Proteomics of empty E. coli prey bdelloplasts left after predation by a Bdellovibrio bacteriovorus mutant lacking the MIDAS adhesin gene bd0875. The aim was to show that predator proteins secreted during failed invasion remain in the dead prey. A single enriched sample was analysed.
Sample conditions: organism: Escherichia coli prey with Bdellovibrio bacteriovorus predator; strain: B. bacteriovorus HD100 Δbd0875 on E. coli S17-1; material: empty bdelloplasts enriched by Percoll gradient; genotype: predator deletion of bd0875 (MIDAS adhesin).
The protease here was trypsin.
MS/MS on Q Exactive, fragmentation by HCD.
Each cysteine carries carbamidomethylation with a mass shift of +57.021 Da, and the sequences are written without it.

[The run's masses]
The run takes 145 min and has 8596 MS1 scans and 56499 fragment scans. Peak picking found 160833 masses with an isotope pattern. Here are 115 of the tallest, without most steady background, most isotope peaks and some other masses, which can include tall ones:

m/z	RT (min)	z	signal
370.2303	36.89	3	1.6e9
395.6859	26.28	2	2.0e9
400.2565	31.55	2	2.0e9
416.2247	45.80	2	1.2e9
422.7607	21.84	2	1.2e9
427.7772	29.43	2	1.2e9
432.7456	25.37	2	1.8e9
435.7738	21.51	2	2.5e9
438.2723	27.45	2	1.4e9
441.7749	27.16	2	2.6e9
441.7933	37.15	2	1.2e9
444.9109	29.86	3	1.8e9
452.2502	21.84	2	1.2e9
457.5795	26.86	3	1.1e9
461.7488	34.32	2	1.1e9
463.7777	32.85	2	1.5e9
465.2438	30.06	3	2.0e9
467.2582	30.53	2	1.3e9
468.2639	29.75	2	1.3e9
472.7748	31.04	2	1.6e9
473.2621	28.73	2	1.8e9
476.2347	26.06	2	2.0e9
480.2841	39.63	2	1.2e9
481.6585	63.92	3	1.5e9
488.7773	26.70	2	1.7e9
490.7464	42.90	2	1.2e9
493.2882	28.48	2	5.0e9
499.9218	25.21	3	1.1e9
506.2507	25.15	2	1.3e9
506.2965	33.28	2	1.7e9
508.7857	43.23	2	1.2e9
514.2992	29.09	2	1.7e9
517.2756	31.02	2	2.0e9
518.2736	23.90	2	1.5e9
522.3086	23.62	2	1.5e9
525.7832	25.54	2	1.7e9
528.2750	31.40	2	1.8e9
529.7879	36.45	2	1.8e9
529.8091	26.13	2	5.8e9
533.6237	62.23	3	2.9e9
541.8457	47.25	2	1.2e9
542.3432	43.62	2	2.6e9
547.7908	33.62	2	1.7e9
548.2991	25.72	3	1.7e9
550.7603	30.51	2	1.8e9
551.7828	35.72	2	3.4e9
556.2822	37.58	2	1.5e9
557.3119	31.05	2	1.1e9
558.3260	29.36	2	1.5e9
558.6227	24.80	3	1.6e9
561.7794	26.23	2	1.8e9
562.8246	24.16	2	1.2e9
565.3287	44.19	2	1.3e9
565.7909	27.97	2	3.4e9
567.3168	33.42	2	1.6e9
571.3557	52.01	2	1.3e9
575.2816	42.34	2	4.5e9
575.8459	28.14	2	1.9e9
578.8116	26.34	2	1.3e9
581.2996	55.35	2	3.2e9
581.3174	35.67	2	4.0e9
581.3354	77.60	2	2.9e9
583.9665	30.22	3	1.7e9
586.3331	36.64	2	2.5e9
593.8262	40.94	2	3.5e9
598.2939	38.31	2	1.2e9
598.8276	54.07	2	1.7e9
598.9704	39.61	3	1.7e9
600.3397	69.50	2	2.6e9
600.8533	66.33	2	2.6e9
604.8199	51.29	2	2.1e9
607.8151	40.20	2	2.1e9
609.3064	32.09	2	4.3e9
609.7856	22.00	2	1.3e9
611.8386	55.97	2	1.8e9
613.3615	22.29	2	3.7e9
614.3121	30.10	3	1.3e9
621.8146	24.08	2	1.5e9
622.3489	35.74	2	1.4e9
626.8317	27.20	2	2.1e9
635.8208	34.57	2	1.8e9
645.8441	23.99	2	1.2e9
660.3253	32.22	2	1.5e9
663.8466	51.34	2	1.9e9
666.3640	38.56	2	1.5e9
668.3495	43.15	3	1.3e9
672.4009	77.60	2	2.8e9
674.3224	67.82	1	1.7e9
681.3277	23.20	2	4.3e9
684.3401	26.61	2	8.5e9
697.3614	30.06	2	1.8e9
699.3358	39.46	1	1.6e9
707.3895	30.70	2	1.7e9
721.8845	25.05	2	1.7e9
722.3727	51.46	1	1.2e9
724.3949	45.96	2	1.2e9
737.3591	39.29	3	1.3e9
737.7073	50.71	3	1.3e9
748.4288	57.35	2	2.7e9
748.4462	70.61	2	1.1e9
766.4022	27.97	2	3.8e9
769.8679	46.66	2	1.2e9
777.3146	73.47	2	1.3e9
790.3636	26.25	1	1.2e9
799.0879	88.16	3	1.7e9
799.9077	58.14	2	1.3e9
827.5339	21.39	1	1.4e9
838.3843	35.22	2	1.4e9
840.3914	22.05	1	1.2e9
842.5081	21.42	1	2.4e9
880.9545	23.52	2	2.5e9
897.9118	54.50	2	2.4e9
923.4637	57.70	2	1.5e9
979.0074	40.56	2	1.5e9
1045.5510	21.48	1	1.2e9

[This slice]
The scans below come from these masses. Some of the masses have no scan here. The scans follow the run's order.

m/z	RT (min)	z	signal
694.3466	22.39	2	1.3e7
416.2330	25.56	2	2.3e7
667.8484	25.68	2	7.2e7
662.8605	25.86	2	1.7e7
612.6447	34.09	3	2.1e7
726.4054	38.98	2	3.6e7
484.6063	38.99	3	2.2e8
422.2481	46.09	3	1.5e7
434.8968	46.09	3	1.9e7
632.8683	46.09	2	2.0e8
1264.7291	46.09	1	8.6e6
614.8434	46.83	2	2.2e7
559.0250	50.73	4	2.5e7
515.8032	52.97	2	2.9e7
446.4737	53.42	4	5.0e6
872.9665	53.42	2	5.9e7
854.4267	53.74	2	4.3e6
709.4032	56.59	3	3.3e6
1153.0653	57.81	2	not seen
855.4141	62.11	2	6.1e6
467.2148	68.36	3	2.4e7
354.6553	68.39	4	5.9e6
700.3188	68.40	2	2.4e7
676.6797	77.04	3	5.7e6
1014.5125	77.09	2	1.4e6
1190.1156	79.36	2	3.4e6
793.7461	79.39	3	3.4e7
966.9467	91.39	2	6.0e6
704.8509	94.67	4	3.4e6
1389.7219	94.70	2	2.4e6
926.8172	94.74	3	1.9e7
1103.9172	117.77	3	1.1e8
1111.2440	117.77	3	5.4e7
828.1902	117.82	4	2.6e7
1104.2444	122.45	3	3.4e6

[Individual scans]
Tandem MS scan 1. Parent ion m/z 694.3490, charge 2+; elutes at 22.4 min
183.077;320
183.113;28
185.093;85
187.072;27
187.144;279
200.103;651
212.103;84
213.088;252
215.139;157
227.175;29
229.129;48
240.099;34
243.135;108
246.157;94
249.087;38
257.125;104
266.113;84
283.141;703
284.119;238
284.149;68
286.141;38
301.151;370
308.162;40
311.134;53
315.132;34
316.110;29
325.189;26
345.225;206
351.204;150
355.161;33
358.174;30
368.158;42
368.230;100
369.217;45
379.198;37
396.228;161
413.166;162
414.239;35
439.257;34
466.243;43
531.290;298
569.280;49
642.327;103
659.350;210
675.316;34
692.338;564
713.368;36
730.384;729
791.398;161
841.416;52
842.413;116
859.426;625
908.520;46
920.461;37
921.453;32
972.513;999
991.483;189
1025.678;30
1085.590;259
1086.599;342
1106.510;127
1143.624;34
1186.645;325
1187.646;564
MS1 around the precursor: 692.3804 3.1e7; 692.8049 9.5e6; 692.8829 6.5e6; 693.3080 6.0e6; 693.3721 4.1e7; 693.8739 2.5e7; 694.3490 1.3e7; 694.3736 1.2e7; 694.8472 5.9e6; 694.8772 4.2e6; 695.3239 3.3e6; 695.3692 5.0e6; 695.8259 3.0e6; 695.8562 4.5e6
Likeliest peptide: IAPDAEVPEQYR
Certainty: 85%
Explained peaks:
y3: 466.243
y5: 692.338
y6: 791.398
y7: 920.461
y8: 991.483
y9: 1106.510
y5-NH3: 675.316
b4-H2O: 379.198

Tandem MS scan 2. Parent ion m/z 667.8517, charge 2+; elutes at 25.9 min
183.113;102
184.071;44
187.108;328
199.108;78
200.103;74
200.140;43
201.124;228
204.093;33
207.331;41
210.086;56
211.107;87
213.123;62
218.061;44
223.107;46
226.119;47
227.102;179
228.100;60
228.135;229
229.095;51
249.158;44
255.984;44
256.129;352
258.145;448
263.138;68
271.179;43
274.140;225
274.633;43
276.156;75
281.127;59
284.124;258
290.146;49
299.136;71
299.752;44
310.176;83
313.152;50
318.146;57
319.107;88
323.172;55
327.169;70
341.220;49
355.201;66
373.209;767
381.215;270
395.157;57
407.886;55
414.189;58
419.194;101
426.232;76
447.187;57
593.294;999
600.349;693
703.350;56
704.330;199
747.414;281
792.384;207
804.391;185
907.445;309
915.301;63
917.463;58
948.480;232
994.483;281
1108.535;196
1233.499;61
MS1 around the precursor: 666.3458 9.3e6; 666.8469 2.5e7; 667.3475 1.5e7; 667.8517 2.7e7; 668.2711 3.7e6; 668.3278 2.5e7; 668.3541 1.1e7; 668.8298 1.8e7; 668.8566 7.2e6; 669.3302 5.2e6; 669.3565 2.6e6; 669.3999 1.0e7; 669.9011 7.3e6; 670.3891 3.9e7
Likeliest peptide: SVSLGVAQPDAYK
Certainty: 99%
Explained peaks:
y2: 310.176
y3: 381.215
y5: 593.294
y7: 792.384
y9: 948.480
b2: 187.108
b3: 274.140
y6-NH3: 704.330
b3-H2O: 256.129
b5-H2O: 426.232
internal GVA: 228.135
internal SLG: 258.145
internal PDA: 284.124
internal LGVA: 341.220
internal PDAY: 447.187

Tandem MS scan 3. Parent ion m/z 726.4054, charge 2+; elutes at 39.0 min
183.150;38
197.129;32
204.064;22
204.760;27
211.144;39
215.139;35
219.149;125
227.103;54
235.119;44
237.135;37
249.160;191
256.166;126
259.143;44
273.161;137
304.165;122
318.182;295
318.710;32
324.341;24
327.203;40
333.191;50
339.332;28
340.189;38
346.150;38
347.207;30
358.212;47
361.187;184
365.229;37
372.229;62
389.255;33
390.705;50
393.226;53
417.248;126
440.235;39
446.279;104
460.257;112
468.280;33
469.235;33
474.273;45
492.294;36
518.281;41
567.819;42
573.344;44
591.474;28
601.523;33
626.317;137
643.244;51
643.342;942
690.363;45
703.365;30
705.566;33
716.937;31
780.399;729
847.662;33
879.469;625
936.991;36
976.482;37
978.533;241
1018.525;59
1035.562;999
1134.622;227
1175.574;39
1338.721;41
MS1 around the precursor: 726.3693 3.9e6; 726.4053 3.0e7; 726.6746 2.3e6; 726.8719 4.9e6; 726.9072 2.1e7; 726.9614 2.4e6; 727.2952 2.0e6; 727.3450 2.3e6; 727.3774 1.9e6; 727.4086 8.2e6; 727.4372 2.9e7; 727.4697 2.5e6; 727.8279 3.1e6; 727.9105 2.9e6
Likeliest peptide: IGFVGVVHPELER
Certainty: 99%
Explained peaks:
y2: 304.165
y5: 643.342
y6: 780.399
y6^2: 390.705
y7: 879.469
y7^2: 440.235
y8: 978.533
y10: 1134.622
y10^2: 567.819
y12: 1338.721
b3: 318.182
b4: 417.248
b5: 474.273
b6: 573.344
b10: 1035.562
b10^2: 518.281
y5-NH3: 626.317
y9-NH3: 1018.525
a4: 389.255
a5: 446.279
internal PE: 227.103
internal HP: 235.119
internal VH: 237.135
internal VGV: 256.166
internal PEL: 340.189
internal GFVG: 361.187
internal GVVH: 393.226

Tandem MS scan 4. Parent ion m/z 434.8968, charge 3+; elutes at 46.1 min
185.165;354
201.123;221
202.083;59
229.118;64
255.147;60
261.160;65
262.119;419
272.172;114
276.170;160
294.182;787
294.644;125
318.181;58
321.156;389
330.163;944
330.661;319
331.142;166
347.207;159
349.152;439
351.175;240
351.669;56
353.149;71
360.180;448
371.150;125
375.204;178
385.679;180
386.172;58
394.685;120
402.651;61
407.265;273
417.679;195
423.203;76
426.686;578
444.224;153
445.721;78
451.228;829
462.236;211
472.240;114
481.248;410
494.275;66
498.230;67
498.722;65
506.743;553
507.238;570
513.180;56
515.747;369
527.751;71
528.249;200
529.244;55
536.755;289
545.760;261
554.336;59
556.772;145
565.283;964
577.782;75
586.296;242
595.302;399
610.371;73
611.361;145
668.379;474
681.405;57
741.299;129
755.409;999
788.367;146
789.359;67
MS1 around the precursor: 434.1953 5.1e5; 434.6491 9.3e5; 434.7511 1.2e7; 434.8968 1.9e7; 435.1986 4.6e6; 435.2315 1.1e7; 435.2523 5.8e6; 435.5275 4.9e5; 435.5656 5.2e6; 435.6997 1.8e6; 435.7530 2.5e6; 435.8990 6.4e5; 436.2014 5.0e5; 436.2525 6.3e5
Likeliest peptide: IVELEAPQLPR with a calcium ion in place of two protons (+37.947 Da) (unlocalised)
Certainty: 40%
Explained peaks:
y2: 272.172
y5: 610.371
y6: 681.405
y8^2: 481.248
y9^2: 545.760
y10^2: 595.302
y2-NH3: 255.147
y8-H2O^2: 472.240
y9-H2O^2: 536.755
y10-H2O^2: 586.296
a2: 185.165

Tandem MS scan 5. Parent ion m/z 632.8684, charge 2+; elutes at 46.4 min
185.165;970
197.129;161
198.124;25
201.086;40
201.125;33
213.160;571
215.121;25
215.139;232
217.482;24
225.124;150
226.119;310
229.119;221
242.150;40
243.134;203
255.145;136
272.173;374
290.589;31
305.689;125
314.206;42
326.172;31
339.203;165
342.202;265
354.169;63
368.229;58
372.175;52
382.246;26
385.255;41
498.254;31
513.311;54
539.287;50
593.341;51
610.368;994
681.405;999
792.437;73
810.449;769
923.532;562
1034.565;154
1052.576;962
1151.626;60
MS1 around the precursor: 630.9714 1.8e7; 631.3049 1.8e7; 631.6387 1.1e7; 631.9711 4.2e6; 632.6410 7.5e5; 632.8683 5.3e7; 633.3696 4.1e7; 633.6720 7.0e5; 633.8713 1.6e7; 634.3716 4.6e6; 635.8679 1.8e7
Likeliest peptide: IVELEAPQLPR
Certainty: 99%
Explained peaks:
y2: 272.173
y3: 385.255
y4: 513.311
y5: 610.368
y5^2: 305.689
y6: 681.405
y7: 810.449
y8: 923.532
y9: 1052.576
b2: 213.160
b3: 342.202
y2-NH3: 255.145
y3-NH3: 368.229
y5-NH3: 593.341
y7-H2O: 792.437
y9-H2O: 1034.565
a2: 185.165
a3: 314.206
internal PQ-CO: 198.124
internal EA: 201.086
internal VE-CO: 201.125
internal EL-CO: 215.139
internal EL-H2O: 225.124
internal PQ: 226.119
internal VE: 229.119
internal QL: 242.150
internal EL: 243.134
internal PQL: 339.203
internal ELE-H2O: 354.169
internal ELE: 372.175

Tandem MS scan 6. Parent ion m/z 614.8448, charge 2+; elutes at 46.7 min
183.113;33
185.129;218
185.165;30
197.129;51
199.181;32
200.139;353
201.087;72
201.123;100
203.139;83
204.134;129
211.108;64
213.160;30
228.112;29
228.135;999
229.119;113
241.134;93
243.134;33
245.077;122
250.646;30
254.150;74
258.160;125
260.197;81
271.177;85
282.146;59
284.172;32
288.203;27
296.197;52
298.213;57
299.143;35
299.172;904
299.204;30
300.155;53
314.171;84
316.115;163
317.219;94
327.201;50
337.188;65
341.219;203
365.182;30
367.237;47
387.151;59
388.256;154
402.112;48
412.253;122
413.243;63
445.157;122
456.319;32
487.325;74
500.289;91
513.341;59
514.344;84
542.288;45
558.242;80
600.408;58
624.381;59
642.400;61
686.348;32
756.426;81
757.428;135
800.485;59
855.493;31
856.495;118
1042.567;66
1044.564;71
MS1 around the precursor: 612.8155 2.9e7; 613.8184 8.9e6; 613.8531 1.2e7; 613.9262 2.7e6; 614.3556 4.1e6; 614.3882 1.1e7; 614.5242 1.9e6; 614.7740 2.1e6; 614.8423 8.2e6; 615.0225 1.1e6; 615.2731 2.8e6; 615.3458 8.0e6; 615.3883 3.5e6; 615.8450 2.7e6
Likeliest peptide: AIDEAELVALGK
Certainty: 90%
Explained peaks:
y2: 204.134
y3: 317.219
y4: 388.256
y5: 487.325
y6: 600.408
y8: 800.485
y10: 1044.564
b2: 185.129
b3: 300.155
b3-H2O: 282.146

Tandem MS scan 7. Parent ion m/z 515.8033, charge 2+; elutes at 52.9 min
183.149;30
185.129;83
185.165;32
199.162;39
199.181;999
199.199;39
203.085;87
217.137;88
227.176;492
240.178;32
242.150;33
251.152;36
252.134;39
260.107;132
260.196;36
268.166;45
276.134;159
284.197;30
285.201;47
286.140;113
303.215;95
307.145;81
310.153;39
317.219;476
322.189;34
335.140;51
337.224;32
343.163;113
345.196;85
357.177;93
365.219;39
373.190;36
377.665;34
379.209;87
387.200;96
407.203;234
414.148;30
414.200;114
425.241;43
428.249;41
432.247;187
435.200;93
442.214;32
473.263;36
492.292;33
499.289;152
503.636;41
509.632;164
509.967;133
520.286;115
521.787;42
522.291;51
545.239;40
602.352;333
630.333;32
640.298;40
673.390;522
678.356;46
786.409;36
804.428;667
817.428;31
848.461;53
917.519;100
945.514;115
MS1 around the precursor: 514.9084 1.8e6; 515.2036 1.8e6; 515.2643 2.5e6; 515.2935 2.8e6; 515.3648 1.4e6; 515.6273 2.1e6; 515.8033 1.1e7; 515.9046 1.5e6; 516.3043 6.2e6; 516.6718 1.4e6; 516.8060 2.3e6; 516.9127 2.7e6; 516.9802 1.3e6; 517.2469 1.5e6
Likeliest peptide: LLMAGLDGIK
Certainty: 99%
Explained peaks:
y2: 260.196
y3: 317.219
y4: 432.247
y6: 602.352
y7: 673.390
y8: 804.428
y9: 917.519
b2: 227.176
a2: 199.181
internal MA: 203.085
internal AGL: 242.150
internal MAG: 260.107
internal GLD: 286.140
internal GLDG: 343.163
internal AGLD: 357.177
internal LMAG: 373.190

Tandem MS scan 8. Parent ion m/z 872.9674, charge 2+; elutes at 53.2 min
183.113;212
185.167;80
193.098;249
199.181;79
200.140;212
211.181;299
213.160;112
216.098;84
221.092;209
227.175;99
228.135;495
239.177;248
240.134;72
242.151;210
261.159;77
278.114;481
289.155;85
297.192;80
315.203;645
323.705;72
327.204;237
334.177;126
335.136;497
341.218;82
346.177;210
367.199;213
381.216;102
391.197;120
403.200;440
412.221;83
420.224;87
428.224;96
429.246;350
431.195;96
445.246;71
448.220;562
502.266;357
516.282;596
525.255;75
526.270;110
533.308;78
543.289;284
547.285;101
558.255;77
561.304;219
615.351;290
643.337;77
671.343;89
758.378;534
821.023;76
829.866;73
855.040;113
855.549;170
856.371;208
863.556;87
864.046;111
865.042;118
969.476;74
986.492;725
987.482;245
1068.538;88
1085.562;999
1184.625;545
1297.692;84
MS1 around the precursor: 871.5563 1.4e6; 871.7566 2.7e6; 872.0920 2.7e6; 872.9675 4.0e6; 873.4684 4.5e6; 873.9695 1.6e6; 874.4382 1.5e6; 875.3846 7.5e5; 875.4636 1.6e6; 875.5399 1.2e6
Likeliest peptide: LGYNLVVLDSQNNPAK
Certainty: 99%
Explained peaks:
y3: 315.203
y4: 429.246
y5: 543.289
y6: 671.343
y7: 758.378
y9: 986.492
y10: 1085.562
y11: 1184.625
b3: 334.177
b4: 448.220
b5: 561.304
y2-H2O: 200.140
y3-H2O: 297.192
y4-NH3: 412.221
y8-NH3: 856.371
y10-NH3: 1068.538
b4-NH3: 431.195
a4: 420.224
a5: 533.308
internal LV-CO: 185.167
internal GY-CO: 193.098
internal LV: 213.160
internal SQ: 216.098
internal GY: 221.092
internal NL: 228.135
internal YN: 278.114
internal NLV: 327.204
internal GYN: 335.136
internal YNL: 391.197

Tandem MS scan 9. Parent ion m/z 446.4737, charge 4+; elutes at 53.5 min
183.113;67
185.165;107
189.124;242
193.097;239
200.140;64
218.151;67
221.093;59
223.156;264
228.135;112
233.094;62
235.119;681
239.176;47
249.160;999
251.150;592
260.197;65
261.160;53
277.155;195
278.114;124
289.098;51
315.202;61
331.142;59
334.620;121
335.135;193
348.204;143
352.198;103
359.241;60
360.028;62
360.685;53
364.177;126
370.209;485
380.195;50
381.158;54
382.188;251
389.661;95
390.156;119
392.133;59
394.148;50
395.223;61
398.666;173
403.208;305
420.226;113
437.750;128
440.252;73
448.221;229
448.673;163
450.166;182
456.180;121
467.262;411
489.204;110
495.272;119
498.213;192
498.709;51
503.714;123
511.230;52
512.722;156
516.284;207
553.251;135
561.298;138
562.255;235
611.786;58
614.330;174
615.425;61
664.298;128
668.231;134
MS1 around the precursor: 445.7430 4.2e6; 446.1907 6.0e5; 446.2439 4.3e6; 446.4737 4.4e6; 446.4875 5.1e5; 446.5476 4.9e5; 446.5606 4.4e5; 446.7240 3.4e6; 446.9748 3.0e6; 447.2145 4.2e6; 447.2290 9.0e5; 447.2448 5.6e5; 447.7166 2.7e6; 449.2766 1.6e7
Likeliest peptide: LGYNLVVLDSQNNPAK with a calcium ion in place of two protons (+37.947 Da) (unlocalised)
Certainty: 40%
Explained peaks:
y2: 218.151
y3: 315.202
y8^2: 456.180
y9^2: 512.722
y10^2: 562.255
y11^2: 611.786
b4: 448.221
b5: 561.298
y2-H2O: 200.140
y9-H2O^2: 503.714
y10-H2O^2: 553.251
a4: 420.226

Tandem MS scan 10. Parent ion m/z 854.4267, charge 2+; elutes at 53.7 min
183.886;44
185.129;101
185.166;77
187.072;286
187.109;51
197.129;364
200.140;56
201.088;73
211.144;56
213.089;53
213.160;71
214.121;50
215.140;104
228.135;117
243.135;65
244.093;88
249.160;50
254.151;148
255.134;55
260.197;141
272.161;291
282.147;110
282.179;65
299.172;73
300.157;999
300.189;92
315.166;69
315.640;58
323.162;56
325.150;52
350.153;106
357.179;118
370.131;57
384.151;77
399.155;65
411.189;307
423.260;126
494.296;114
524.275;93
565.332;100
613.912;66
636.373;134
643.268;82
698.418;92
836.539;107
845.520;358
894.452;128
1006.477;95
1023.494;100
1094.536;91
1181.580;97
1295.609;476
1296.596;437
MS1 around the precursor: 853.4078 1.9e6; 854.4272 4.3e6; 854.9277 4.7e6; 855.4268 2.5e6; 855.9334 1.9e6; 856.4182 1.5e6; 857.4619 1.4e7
Likeliest peptide: IGEIGGSAEEEAAAYIK
Certainty: 99%
Explained peaks:
y2: 260.197
y3: 423.260
y4: 494.296
y5: 565.332
y6: 636.373
y8: 894.452
y9: 1023.494
y10: 1094.536
y11: 1181.580
y13: 1295.609
b3: 300.157
y9-NH3: 1006.477
b3-H2O: 282.147
a3: 272.161
internal GE: 187.072
internal AE: 201.088
internal AAA: 214.121
internal EI-CO: 215.140
internal IGG: 228.135
internal EI: 243.135
internal IGGS: 315.166
internal GEIG: 357.179

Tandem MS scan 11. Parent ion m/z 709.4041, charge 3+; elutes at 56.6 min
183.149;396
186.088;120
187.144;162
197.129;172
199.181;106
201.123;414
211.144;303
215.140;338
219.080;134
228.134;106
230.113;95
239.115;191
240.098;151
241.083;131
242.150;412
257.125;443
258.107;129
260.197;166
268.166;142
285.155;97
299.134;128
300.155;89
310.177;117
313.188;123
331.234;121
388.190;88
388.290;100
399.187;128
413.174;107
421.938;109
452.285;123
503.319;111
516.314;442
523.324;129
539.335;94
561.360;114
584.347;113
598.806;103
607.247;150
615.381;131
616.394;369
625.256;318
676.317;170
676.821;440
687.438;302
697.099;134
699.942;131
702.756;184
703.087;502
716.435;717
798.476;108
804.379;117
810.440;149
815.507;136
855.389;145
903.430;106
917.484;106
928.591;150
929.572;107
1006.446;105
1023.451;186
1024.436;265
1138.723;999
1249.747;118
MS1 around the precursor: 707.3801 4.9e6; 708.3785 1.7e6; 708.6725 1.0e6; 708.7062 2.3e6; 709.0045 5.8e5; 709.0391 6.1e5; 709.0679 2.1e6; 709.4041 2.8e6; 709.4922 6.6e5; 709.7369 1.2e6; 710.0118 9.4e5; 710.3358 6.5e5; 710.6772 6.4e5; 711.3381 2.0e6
Likeliest peptide: STQEATLQQPLLQAIDLKK via the M+1 peak
Certainty: 90%
Explained peaks:
y3: 388.290
y4: 503.319
y5: 616.394
y6: 687.438
y7: 815.507
y8: 928.591
y10: 1138.723
y7-NH3: 798.476
y10-NH3^2: 561.360
y11-NH3: 1249.747
b3-H2O: 299.134
internal AID: 300.155
internal LQA: 313.188
internal QPLL: 452.285
internal PLLQA: 523.324

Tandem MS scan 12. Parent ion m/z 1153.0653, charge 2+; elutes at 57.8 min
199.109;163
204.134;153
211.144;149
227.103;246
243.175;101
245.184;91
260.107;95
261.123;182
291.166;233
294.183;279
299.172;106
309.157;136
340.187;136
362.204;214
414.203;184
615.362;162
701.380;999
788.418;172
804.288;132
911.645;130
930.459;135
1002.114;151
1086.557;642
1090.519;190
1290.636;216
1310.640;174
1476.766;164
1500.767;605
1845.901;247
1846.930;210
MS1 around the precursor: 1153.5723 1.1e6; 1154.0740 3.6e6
Likeliest peptide: YPTQSPMPLTVACASPELASGK
Certainty: 90%
Explained peaks:
y2: 204.134
y3: 291.166
y4: 362.204
y7: 701.380
y8: 788.418
y11: 1090.519
y13: 1290.636
y15: 1500.767
b2: 261.123
internal PT: 199.109
internal PL: 211.144
internal PE: 227.103
internal PEL: 340.187

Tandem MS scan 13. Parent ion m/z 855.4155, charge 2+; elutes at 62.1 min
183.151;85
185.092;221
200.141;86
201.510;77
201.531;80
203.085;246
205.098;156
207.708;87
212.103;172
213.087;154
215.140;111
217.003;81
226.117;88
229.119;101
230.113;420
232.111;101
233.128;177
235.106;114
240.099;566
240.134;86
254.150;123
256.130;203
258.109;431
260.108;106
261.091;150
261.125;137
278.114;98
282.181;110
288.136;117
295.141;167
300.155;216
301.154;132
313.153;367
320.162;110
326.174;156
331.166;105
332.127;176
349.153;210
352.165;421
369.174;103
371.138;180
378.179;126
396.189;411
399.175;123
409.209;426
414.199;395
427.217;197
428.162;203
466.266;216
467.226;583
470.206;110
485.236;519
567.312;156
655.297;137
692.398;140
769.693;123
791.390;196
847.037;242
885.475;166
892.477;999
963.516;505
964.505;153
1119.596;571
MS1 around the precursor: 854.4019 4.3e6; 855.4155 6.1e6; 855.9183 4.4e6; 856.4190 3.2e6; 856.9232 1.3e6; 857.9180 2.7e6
Likeliest peptide: AMEQMGVAPDLTTFAK
Certainty: 90%
Explained peaks:
y4: 466.266
y5: 567.312
y8: 892.477
y9: 963.516
y11: 1119.596
b2: 203.085
b3: 332.127
y2-H2O: 200.141
internal MGV: 288.136
internal TFA: 320.162
internal PDL: 326.174
internal PDLT: 427.217

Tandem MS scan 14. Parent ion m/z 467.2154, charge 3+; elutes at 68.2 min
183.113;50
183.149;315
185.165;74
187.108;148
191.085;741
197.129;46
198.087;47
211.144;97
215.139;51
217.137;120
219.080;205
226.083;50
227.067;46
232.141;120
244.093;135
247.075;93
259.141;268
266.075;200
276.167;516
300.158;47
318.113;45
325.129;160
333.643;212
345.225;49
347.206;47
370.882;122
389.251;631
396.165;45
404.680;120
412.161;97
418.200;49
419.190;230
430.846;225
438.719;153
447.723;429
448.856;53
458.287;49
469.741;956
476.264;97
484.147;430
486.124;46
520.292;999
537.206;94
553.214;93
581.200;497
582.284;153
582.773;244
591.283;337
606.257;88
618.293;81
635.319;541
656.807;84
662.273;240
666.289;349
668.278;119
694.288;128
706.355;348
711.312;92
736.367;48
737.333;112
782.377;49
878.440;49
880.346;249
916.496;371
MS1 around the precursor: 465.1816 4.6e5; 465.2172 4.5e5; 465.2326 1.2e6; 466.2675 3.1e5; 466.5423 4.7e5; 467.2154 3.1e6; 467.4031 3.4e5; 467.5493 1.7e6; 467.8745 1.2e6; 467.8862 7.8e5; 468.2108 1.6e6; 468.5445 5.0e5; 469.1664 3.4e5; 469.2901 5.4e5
Likeliest peptide: SMQDPIADMLTR with a sodium ion in place of a proton (+21.982 Da) (unlocalised)
Certainty: 90%
Explained peaks:
y2: 276.167
y3: 389.251
y4: 520.292
y5: 635.319
y6: 706.355
y8: 916.496
y10^2: 591.283
y11^2: 656.807
b2: 219.080
b4: 484.147
b5: 581.200
b6: 694.288
b8: 880.346
y2-NH3: 259.141
y5-NH3: 618.293
y10-H2O^2: 582.284
y10-NH3^2: 582.773
a2: 191.085
a6: 666.289
internal PI-CO: 183.149
internal LT-H2O: 197.129
internal PI: 211.144
internal LT: 215.139
internal DM: 247.075
internal QD[Cation:Na]: 266.075
internal IAD: 300.158
internal ADM: 318.113
internal D[Cation:Na]PIA: 419.190

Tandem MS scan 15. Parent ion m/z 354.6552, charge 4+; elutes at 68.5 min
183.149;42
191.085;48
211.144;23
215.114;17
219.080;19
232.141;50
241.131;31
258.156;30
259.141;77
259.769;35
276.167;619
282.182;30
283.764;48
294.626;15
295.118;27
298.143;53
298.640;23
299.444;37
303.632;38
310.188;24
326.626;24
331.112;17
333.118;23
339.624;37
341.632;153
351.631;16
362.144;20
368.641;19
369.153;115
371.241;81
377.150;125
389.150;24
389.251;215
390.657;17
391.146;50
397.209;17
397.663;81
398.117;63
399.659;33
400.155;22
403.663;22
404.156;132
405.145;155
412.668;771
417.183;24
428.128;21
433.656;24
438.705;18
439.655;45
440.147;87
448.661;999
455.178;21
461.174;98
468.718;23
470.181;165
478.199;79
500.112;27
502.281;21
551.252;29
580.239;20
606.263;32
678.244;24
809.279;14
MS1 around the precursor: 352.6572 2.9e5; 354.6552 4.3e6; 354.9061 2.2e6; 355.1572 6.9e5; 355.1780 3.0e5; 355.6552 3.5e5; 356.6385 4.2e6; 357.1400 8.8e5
Likeliest peptide: SMQDPIADMLTR and a calcium ion in place of two protons (+37.947 Da), position not fixed by the fragments
Certainty: 40%
Explained peaks:
y2: 276.167
y3: 389.251
b2: 219.080
b4: 500.112
y2-H2O: 258.156
y2-NH3: 259.141
y3-H2O: 371.241
y4-H2O: 502.281
a2: 191.085
internal PIA: 282.182
internal PIAD: 397.209

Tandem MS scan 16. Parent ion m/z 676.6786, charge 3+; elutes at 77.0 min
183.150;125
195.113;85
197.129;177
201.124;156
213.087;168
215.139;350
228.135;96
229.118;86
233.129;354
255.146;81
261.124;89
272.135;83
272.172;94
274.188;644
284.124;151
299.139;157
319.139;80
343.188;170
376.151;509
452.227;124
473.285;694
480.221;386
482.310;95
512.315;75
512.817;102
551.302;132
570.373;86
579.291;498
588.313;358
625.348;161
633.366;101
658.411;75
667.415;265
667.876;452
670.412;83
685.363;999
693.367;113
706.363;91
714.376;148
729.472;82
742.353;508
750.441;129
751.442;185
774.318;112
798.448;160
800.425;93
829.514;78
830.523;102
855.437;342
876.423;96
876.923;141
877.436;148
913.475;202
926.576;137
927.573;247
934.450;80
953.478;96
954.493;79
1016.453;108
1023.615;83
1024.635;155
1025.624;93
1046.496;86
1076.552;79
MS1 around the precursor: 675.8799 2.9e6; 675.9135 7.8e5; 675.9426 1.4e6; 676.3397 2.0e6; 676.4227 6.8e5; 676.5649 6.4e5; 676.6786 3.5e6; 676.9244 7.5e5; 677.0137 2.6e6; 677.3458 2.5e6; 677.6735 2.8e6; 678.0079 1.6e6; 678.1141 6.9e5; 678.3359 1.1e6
Likeliest peptide: DVQHVYLPYDLPDALNR
Certainty: 99%
Explained peaks:
y4: 473.285
y5: 588.313
y6: 685.363
y6^2: 343.188
y7: 798.448
y8: 913.475
b4: 480.221
b5: 579.291
b6: 742.353
b7: 855.437
y2-NH3: 272.135
a4: 452.227
internal PDA: 284.124
internal PYD: 376.151

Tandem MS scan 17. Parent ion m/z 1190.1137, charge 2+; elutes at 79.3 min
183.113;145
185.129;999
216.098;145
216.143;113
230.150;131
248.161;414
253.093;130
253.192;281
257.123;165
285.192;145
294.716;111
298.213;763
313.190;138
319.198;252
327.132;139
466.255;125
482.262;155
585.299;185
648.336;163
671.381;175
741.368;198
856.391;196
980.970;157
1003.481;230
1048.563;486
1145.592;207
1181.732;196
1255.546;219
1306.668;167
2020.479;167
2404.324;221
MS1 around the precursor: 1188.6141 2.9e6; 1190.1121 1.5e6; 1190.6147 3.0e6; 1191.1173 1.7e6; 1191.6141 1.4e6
Likeliest peptide: ALLAGQSGISLIDHFDTSAYATK
Certainty: 90%
Explained peaks:
y2: 248.161
y3: 319.198
y4: 482.262
y9: 1003.481
y11: 1255.546
b2: 185.129
b3: 298.213
y2-H2O: 230.150
y22-H2O^2: 1145.592
internal QS: 216.098
internal DH: 253.093
internal AGQ: 257.123

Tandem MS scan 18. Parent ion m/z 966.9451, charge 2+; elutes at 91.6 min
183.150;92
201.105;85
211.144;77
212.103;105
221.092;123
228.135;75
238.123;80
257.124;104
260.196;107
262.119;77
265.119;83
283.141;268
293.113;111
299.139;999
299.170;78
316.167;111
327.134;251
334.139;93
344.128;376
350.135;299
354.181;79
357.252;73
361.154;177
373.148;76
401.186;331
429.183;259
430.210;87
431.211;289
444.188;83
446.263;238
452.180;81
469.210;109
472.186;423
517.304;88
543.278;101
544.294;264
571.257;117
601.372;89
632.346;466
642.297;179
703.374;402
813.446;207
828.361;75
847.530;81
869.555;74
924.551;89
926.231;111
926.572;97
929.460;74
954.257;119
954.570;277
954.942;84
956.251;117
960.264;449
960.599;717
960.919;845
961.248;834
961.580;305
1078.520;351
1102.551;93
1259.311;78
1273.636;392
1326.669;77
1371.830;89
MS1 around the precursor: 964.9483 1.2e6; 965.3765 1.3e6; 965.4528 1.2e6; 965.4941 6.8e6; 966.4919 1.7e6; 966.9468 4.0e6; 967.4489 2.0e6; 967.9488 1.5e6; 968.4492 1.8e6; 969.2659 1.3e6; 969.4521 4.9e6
Likeliest peptide: YYEGFPMDQVAWGEIK
Certainty: 85%
Explained peaks:
y2: 260.196
y4: 446.263
y5: 632.346
y6: 703.374
y11: 1273.636
b2: 327.134
a2: 299.139
internal QVA: 299.170
internal EGF: 334.139
internal PMD: 344.128
internal YEG: 350.135
internal AWGE: 444.188
internal PMDQ: 472.186
internal PMDQV: 571.257
internal PMDQVA: 642.297

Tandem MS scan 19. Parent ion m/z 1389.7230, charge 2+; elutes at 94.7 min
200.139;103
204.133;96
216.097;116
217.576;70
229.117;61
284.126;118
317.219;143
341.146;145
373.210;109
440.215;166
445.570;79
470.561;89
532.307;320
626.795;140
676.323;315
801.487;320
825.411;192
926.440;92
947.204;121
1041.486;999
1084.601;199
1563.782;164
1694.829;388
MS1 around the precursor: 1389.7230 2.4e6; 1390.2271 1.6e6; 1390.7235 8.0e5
Likeliest peptide: DEVRPIDTDPNVLVMPADGVISQLGK
Certainty: 90%
Explained peaks:
y2: 204.133
y3: 317.219
y5: 532.307
y8: 801.487
y11: 1084.601
b7: 825.411
b8: 926.440
b9: 1041.486
b14: 1563.782
b15: 1694.829
internal SQ: 216.097
internal EV: 229.117
internal PAD: 284.126
internal PADG: 341.146
internal PADGV: 440.215

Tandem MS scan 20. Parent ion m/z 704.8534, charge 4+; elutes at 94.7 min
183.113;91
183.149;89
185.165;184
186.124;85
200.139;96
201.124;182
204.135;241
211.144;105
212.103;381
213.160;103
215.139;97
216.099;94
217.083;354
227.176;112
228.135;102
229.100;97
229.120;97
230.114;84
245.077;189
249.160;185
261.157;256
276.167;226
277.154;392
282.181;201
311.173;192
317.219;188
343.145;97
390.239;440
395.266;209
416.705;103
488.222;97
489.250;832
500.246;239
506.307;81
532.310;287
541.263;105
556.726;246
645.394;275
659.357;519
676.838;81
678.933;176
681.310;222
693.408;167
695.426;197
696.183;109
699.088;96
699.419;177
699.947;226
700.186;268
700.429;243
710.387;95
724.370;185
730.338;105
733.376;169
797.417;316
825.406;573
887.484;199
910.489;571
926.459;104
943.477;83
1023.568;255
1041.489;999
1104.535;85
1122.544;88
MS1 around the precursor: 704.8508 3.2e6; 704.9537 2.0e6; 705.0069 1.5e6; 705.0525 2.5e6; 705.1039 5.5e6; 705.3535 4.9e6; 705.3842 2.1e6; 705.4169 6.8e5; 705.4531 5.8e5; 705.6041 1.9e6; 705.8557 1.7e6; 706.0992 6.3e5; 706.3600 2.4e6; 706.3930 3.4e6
Against scan 19, this peptide measures about 37.95 Da heavier. The peaks in common include that scan's b7, b8, b9, y2, y3 and y5. Shifted by that mass: that scan's y11 to 1122.544.
Likeliest peptide: DEVRPIDTDPNVLVMPADGVISQLGK plus a potassium ion in place of a proton (+37.956 Da), site not determined
Certainty: 90%
Explained peaks:
y2: 204.135
y3: 317.219
y5: 532.310
y6: 645.394
y11: 1122.544
y13^2: 676.838
y14^2: 733.376
b2: 245.077
b4: 500.246
b6: 710.387
b7: 825.406
b8: 926.459
b9: 1041.489
y2-H2O: 186.124
y11-H2O: 1104.535
a2: 217.083
a7: 797.417
internal PNV: 311.173

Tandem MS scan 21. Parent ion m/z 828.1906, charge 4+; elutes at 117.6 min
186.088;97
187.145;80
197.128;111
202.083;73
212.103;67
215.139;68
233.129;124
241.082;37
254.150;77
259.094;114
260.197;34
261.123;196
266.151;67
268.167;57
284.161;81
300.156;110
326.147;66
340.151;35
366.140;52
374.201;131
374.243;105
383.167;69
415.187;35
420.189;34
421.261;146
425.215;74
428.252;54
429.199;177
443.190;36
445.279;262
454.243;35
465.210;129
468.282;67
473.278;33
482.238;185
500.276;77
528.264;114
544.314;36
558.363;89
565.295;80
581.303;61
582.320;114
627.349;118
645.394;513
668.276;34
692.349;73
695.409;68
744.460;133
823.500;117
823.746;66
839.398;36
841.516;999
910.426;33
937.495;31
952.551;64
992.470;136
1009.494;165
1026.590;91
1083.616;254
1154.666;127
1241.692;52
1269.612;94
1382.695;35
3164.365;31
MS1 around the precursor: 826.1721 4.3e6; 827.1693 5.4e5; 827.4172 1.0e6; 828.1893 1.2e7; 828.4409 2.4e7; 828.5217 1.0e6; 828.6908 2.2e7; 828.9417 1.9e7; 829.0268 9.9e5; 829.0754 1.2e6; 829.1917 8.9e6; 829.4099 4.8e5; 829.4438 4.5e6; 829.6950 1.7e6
Likeliest peptide: GIEEVGPNNVPYIVATITSNSAGGQPVSLANLK
Certainty: 99%
Explained peaks:
y2: 260.197
y3: 374.243
y4: 445.279
y5: 558.363
y6: 645.394
y7: 744.460
y8: 841.516
y8^2: 421.261
y10: 1026.590
y11: 1083.616
y12: 1154.666
y13: 1241.692
b3: 300.156
b4: 429.199
b5: 528.264
b9: 910.426
b10: 1009.494
b12: 1269.612
b13: 1382.695
y4-NH3: 428.252
y8-H2O: 823.500
y9-NH3: 952.551
b10-NH3: 992.470
a5: 500.276
internal GQ: 186.088
internal TI-CO: 187.145
internal VP: 197.128
internal SN: 202.083
internal PN: 212.103
internal TI: 215.139
internal PY-CO: 233.129
internal EE-H2O: 241.082
internal VGP: 254.150
internal EE: 259.094
internal PY: 261.123
internal PVS-H2O: 266.151
internal PVS: 284.161
internal PNN: 326.147
internal GPNN: 383.167
internal PNNV: 425.215
internal PVSLA: 468.282
internal VPYI: 473.278
internal PYIVA: 544.314

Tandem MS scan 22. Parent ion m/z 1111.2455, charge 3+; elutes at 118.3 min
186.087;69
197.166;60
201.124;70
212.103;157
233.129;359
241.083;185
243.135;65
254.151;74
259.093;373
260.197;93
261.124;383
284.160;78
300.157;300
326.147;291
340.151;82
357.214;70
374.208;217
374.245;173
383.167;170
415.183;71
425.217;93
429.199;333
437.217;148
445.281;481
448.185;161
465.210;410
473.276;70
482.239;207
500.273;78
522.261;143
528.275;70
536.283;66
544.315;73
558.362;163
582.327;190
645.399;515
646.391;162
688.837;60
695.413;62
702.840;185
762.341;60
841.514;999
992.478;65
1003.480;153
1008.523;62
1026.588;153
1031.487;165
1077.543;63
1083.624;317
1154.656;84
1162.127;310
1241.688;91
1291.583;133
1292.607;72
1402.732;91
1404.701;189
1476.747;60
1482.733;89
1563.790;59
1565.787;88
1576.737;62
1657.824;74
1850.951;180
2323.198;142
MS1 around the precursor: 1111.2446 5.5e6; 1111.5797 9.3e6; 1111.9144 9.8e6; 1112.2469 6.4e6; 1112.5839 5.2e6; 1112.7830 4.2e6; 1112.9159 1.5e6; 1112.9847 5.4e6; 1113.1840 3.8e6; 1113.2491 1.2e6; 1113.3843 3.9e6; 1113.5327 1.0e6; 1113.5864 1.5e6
Likeliest peptide: unassigned

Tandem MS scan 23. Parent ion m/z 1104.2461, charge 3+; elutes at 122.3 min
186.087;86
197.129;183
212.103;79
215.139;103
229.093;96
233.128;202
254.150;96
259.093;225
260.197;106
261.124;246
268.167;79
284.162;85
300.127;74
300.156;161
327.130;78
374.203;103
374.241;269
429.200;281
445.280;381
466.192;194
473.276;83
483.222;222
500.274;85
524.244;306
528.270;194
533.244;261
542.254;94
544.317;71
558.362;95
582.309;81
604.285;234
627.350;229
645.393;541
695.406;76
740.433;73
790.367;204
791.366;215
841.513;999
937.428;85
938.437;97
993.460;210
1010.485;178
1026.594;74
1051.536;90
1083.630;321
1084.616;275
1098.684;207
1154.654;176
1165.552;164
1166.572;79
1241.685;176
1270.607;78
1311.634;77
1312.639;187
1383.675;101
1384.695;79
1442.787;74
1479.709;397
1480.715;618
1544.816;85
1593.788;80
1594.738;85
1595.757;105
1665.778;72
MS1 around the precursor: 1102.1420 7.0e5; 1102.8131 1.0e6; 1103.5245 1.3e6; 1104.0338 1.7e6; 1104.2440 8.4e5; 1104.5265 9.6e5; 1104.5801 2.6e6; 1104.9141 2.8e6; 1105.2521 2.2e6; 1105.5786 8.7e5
Compared with scan 21, the neutral mass is about 0.98 Da heavier. Recurring here: scan 21's y4, y5, y6, y8, y10, y11, y12 and y13. Moved by the same mass: scan 21's b10 to 1010.485, b12 to 1270.607, b13 to 1383.675.
Likeliest peptide: GIEEVGPN[Deamidated]NVPYIVATITSNSAGGQPVSLANLK
Certainty: 65%
Could also be: GIEEVGPNN[Deamidated]VPYIVATITSNSAGGQPVSLANLK, probability 30%
Localization is not certain.
Explained peaks for the first candidate:
y2: 260.197
y3: 374.241
y4: 445.280
y5: 558.362
y6: 645.393
y8: 841.513
y10: 1026.594
y11: 1083.630
y12: 1154.654
y13: 1241.685
y15: 1442.787
b3: 300.156
b4: 429.200
b5: 528.270
b10: 1010.485
b12: 1270.607
b13: 1383.675
b10-NH3: 993.460
a5: 500.274
internal AGG: 186.087
internal VGP: 254.150
internal PVS: 284.162
internal PN[Deamidated]N: 327.130
internal VPYI: 473.276
internal PYIVA: 544.317

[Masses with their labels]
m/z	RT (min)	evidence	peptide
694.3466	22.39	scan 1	IAPDAEVPEQYR
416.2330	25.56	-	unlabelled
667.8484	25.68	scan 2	SVSLGVAQPDAYK
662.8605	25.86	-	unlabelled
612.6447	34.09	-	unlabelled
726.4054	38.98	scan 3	IGFVGVVHPELER
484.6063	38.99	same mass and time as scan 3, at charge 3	IGFVGVVHPELER
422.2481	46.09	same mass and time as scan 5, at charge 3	IVELEAPQLPR
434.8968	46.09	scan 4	IVELEAPQLPR with a calcium ion in place of two protons (+37.947 Da) (unlocalised) (only a guess)
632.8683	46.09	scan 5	IVELEAPQLPR
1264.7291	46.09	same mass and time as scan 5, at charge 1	IVELEAPQLPR
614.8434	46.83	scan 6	AIDEAELVALGK
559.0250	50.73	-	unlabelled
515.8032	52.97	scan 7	LLMAGLDGIK
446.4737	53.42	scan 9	LGYNLVVLDSQNNPAK, carrying a calcium ion in place of two protons (+37.947 Da) at an undetermined site (only a guess)
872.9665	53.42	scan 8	LGYNLVVLDSQNNPAK
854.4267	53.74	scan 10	IGEIGGSAEEEAAAYIK
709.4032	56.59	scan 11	STQEATLQQPLLQAIDLKK via the M+1 peak
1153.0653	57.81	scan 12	YPTQSPMPLTVACASPELASGK
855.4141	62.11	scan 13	AMEQMGVAPDLTTFAK
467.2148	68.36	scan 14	SMQDPIADMLTR and a sodium ion in place of a proton (+21.982 Da), position not fixed by the fragments
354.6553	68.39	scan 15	SMQDPIADMLTR plus a calcium ion in place of two protons (+37.947 Da), site not determined (only a guess)
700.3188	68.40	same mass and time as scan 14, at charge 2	SMQDPIADMLTR with a sodium ion in place of a proton (+21.982 Da); the site is not settled
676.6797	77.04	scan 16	DVQHVYLPYDLPDALNR
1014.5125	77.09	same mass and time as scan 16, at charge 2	DVQHVYLPYDLPDALNR
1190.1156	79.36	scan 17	ALLAGQSGISLIDHFDTSAYATK
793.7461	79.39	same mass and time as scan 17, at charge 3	ALLAGQSGISLIDHFDTSAYATK
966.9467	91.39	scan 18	YYEGFPMDQVAWGEIK
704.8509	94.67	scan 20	DEVRPIDTDPNVLVMPADGVISQLGK, carrying a potassium ion in place of a proton (+37.956 Da) at an undetermined site
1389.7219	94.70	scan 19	DEVRPIDTDPNVLVMPADGVISQLGK
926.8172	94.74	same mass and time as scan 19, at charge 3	DEVRPIDTDPNVLVMPADGVISQLGK
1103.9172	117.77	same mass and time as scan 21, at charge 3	GIEEVGPNNVPYIVATITSNSAGGQPVSLANLK
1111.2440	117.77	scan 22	unlabelled
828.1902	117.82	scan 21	GIEEVGPNNVPYIVATITSNSAGGQPVSLANLK
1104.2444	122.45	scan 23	GIEEVGPN[Deamidated]NVPYIVATITSNSAGGQPVSLANLK (site uncertain)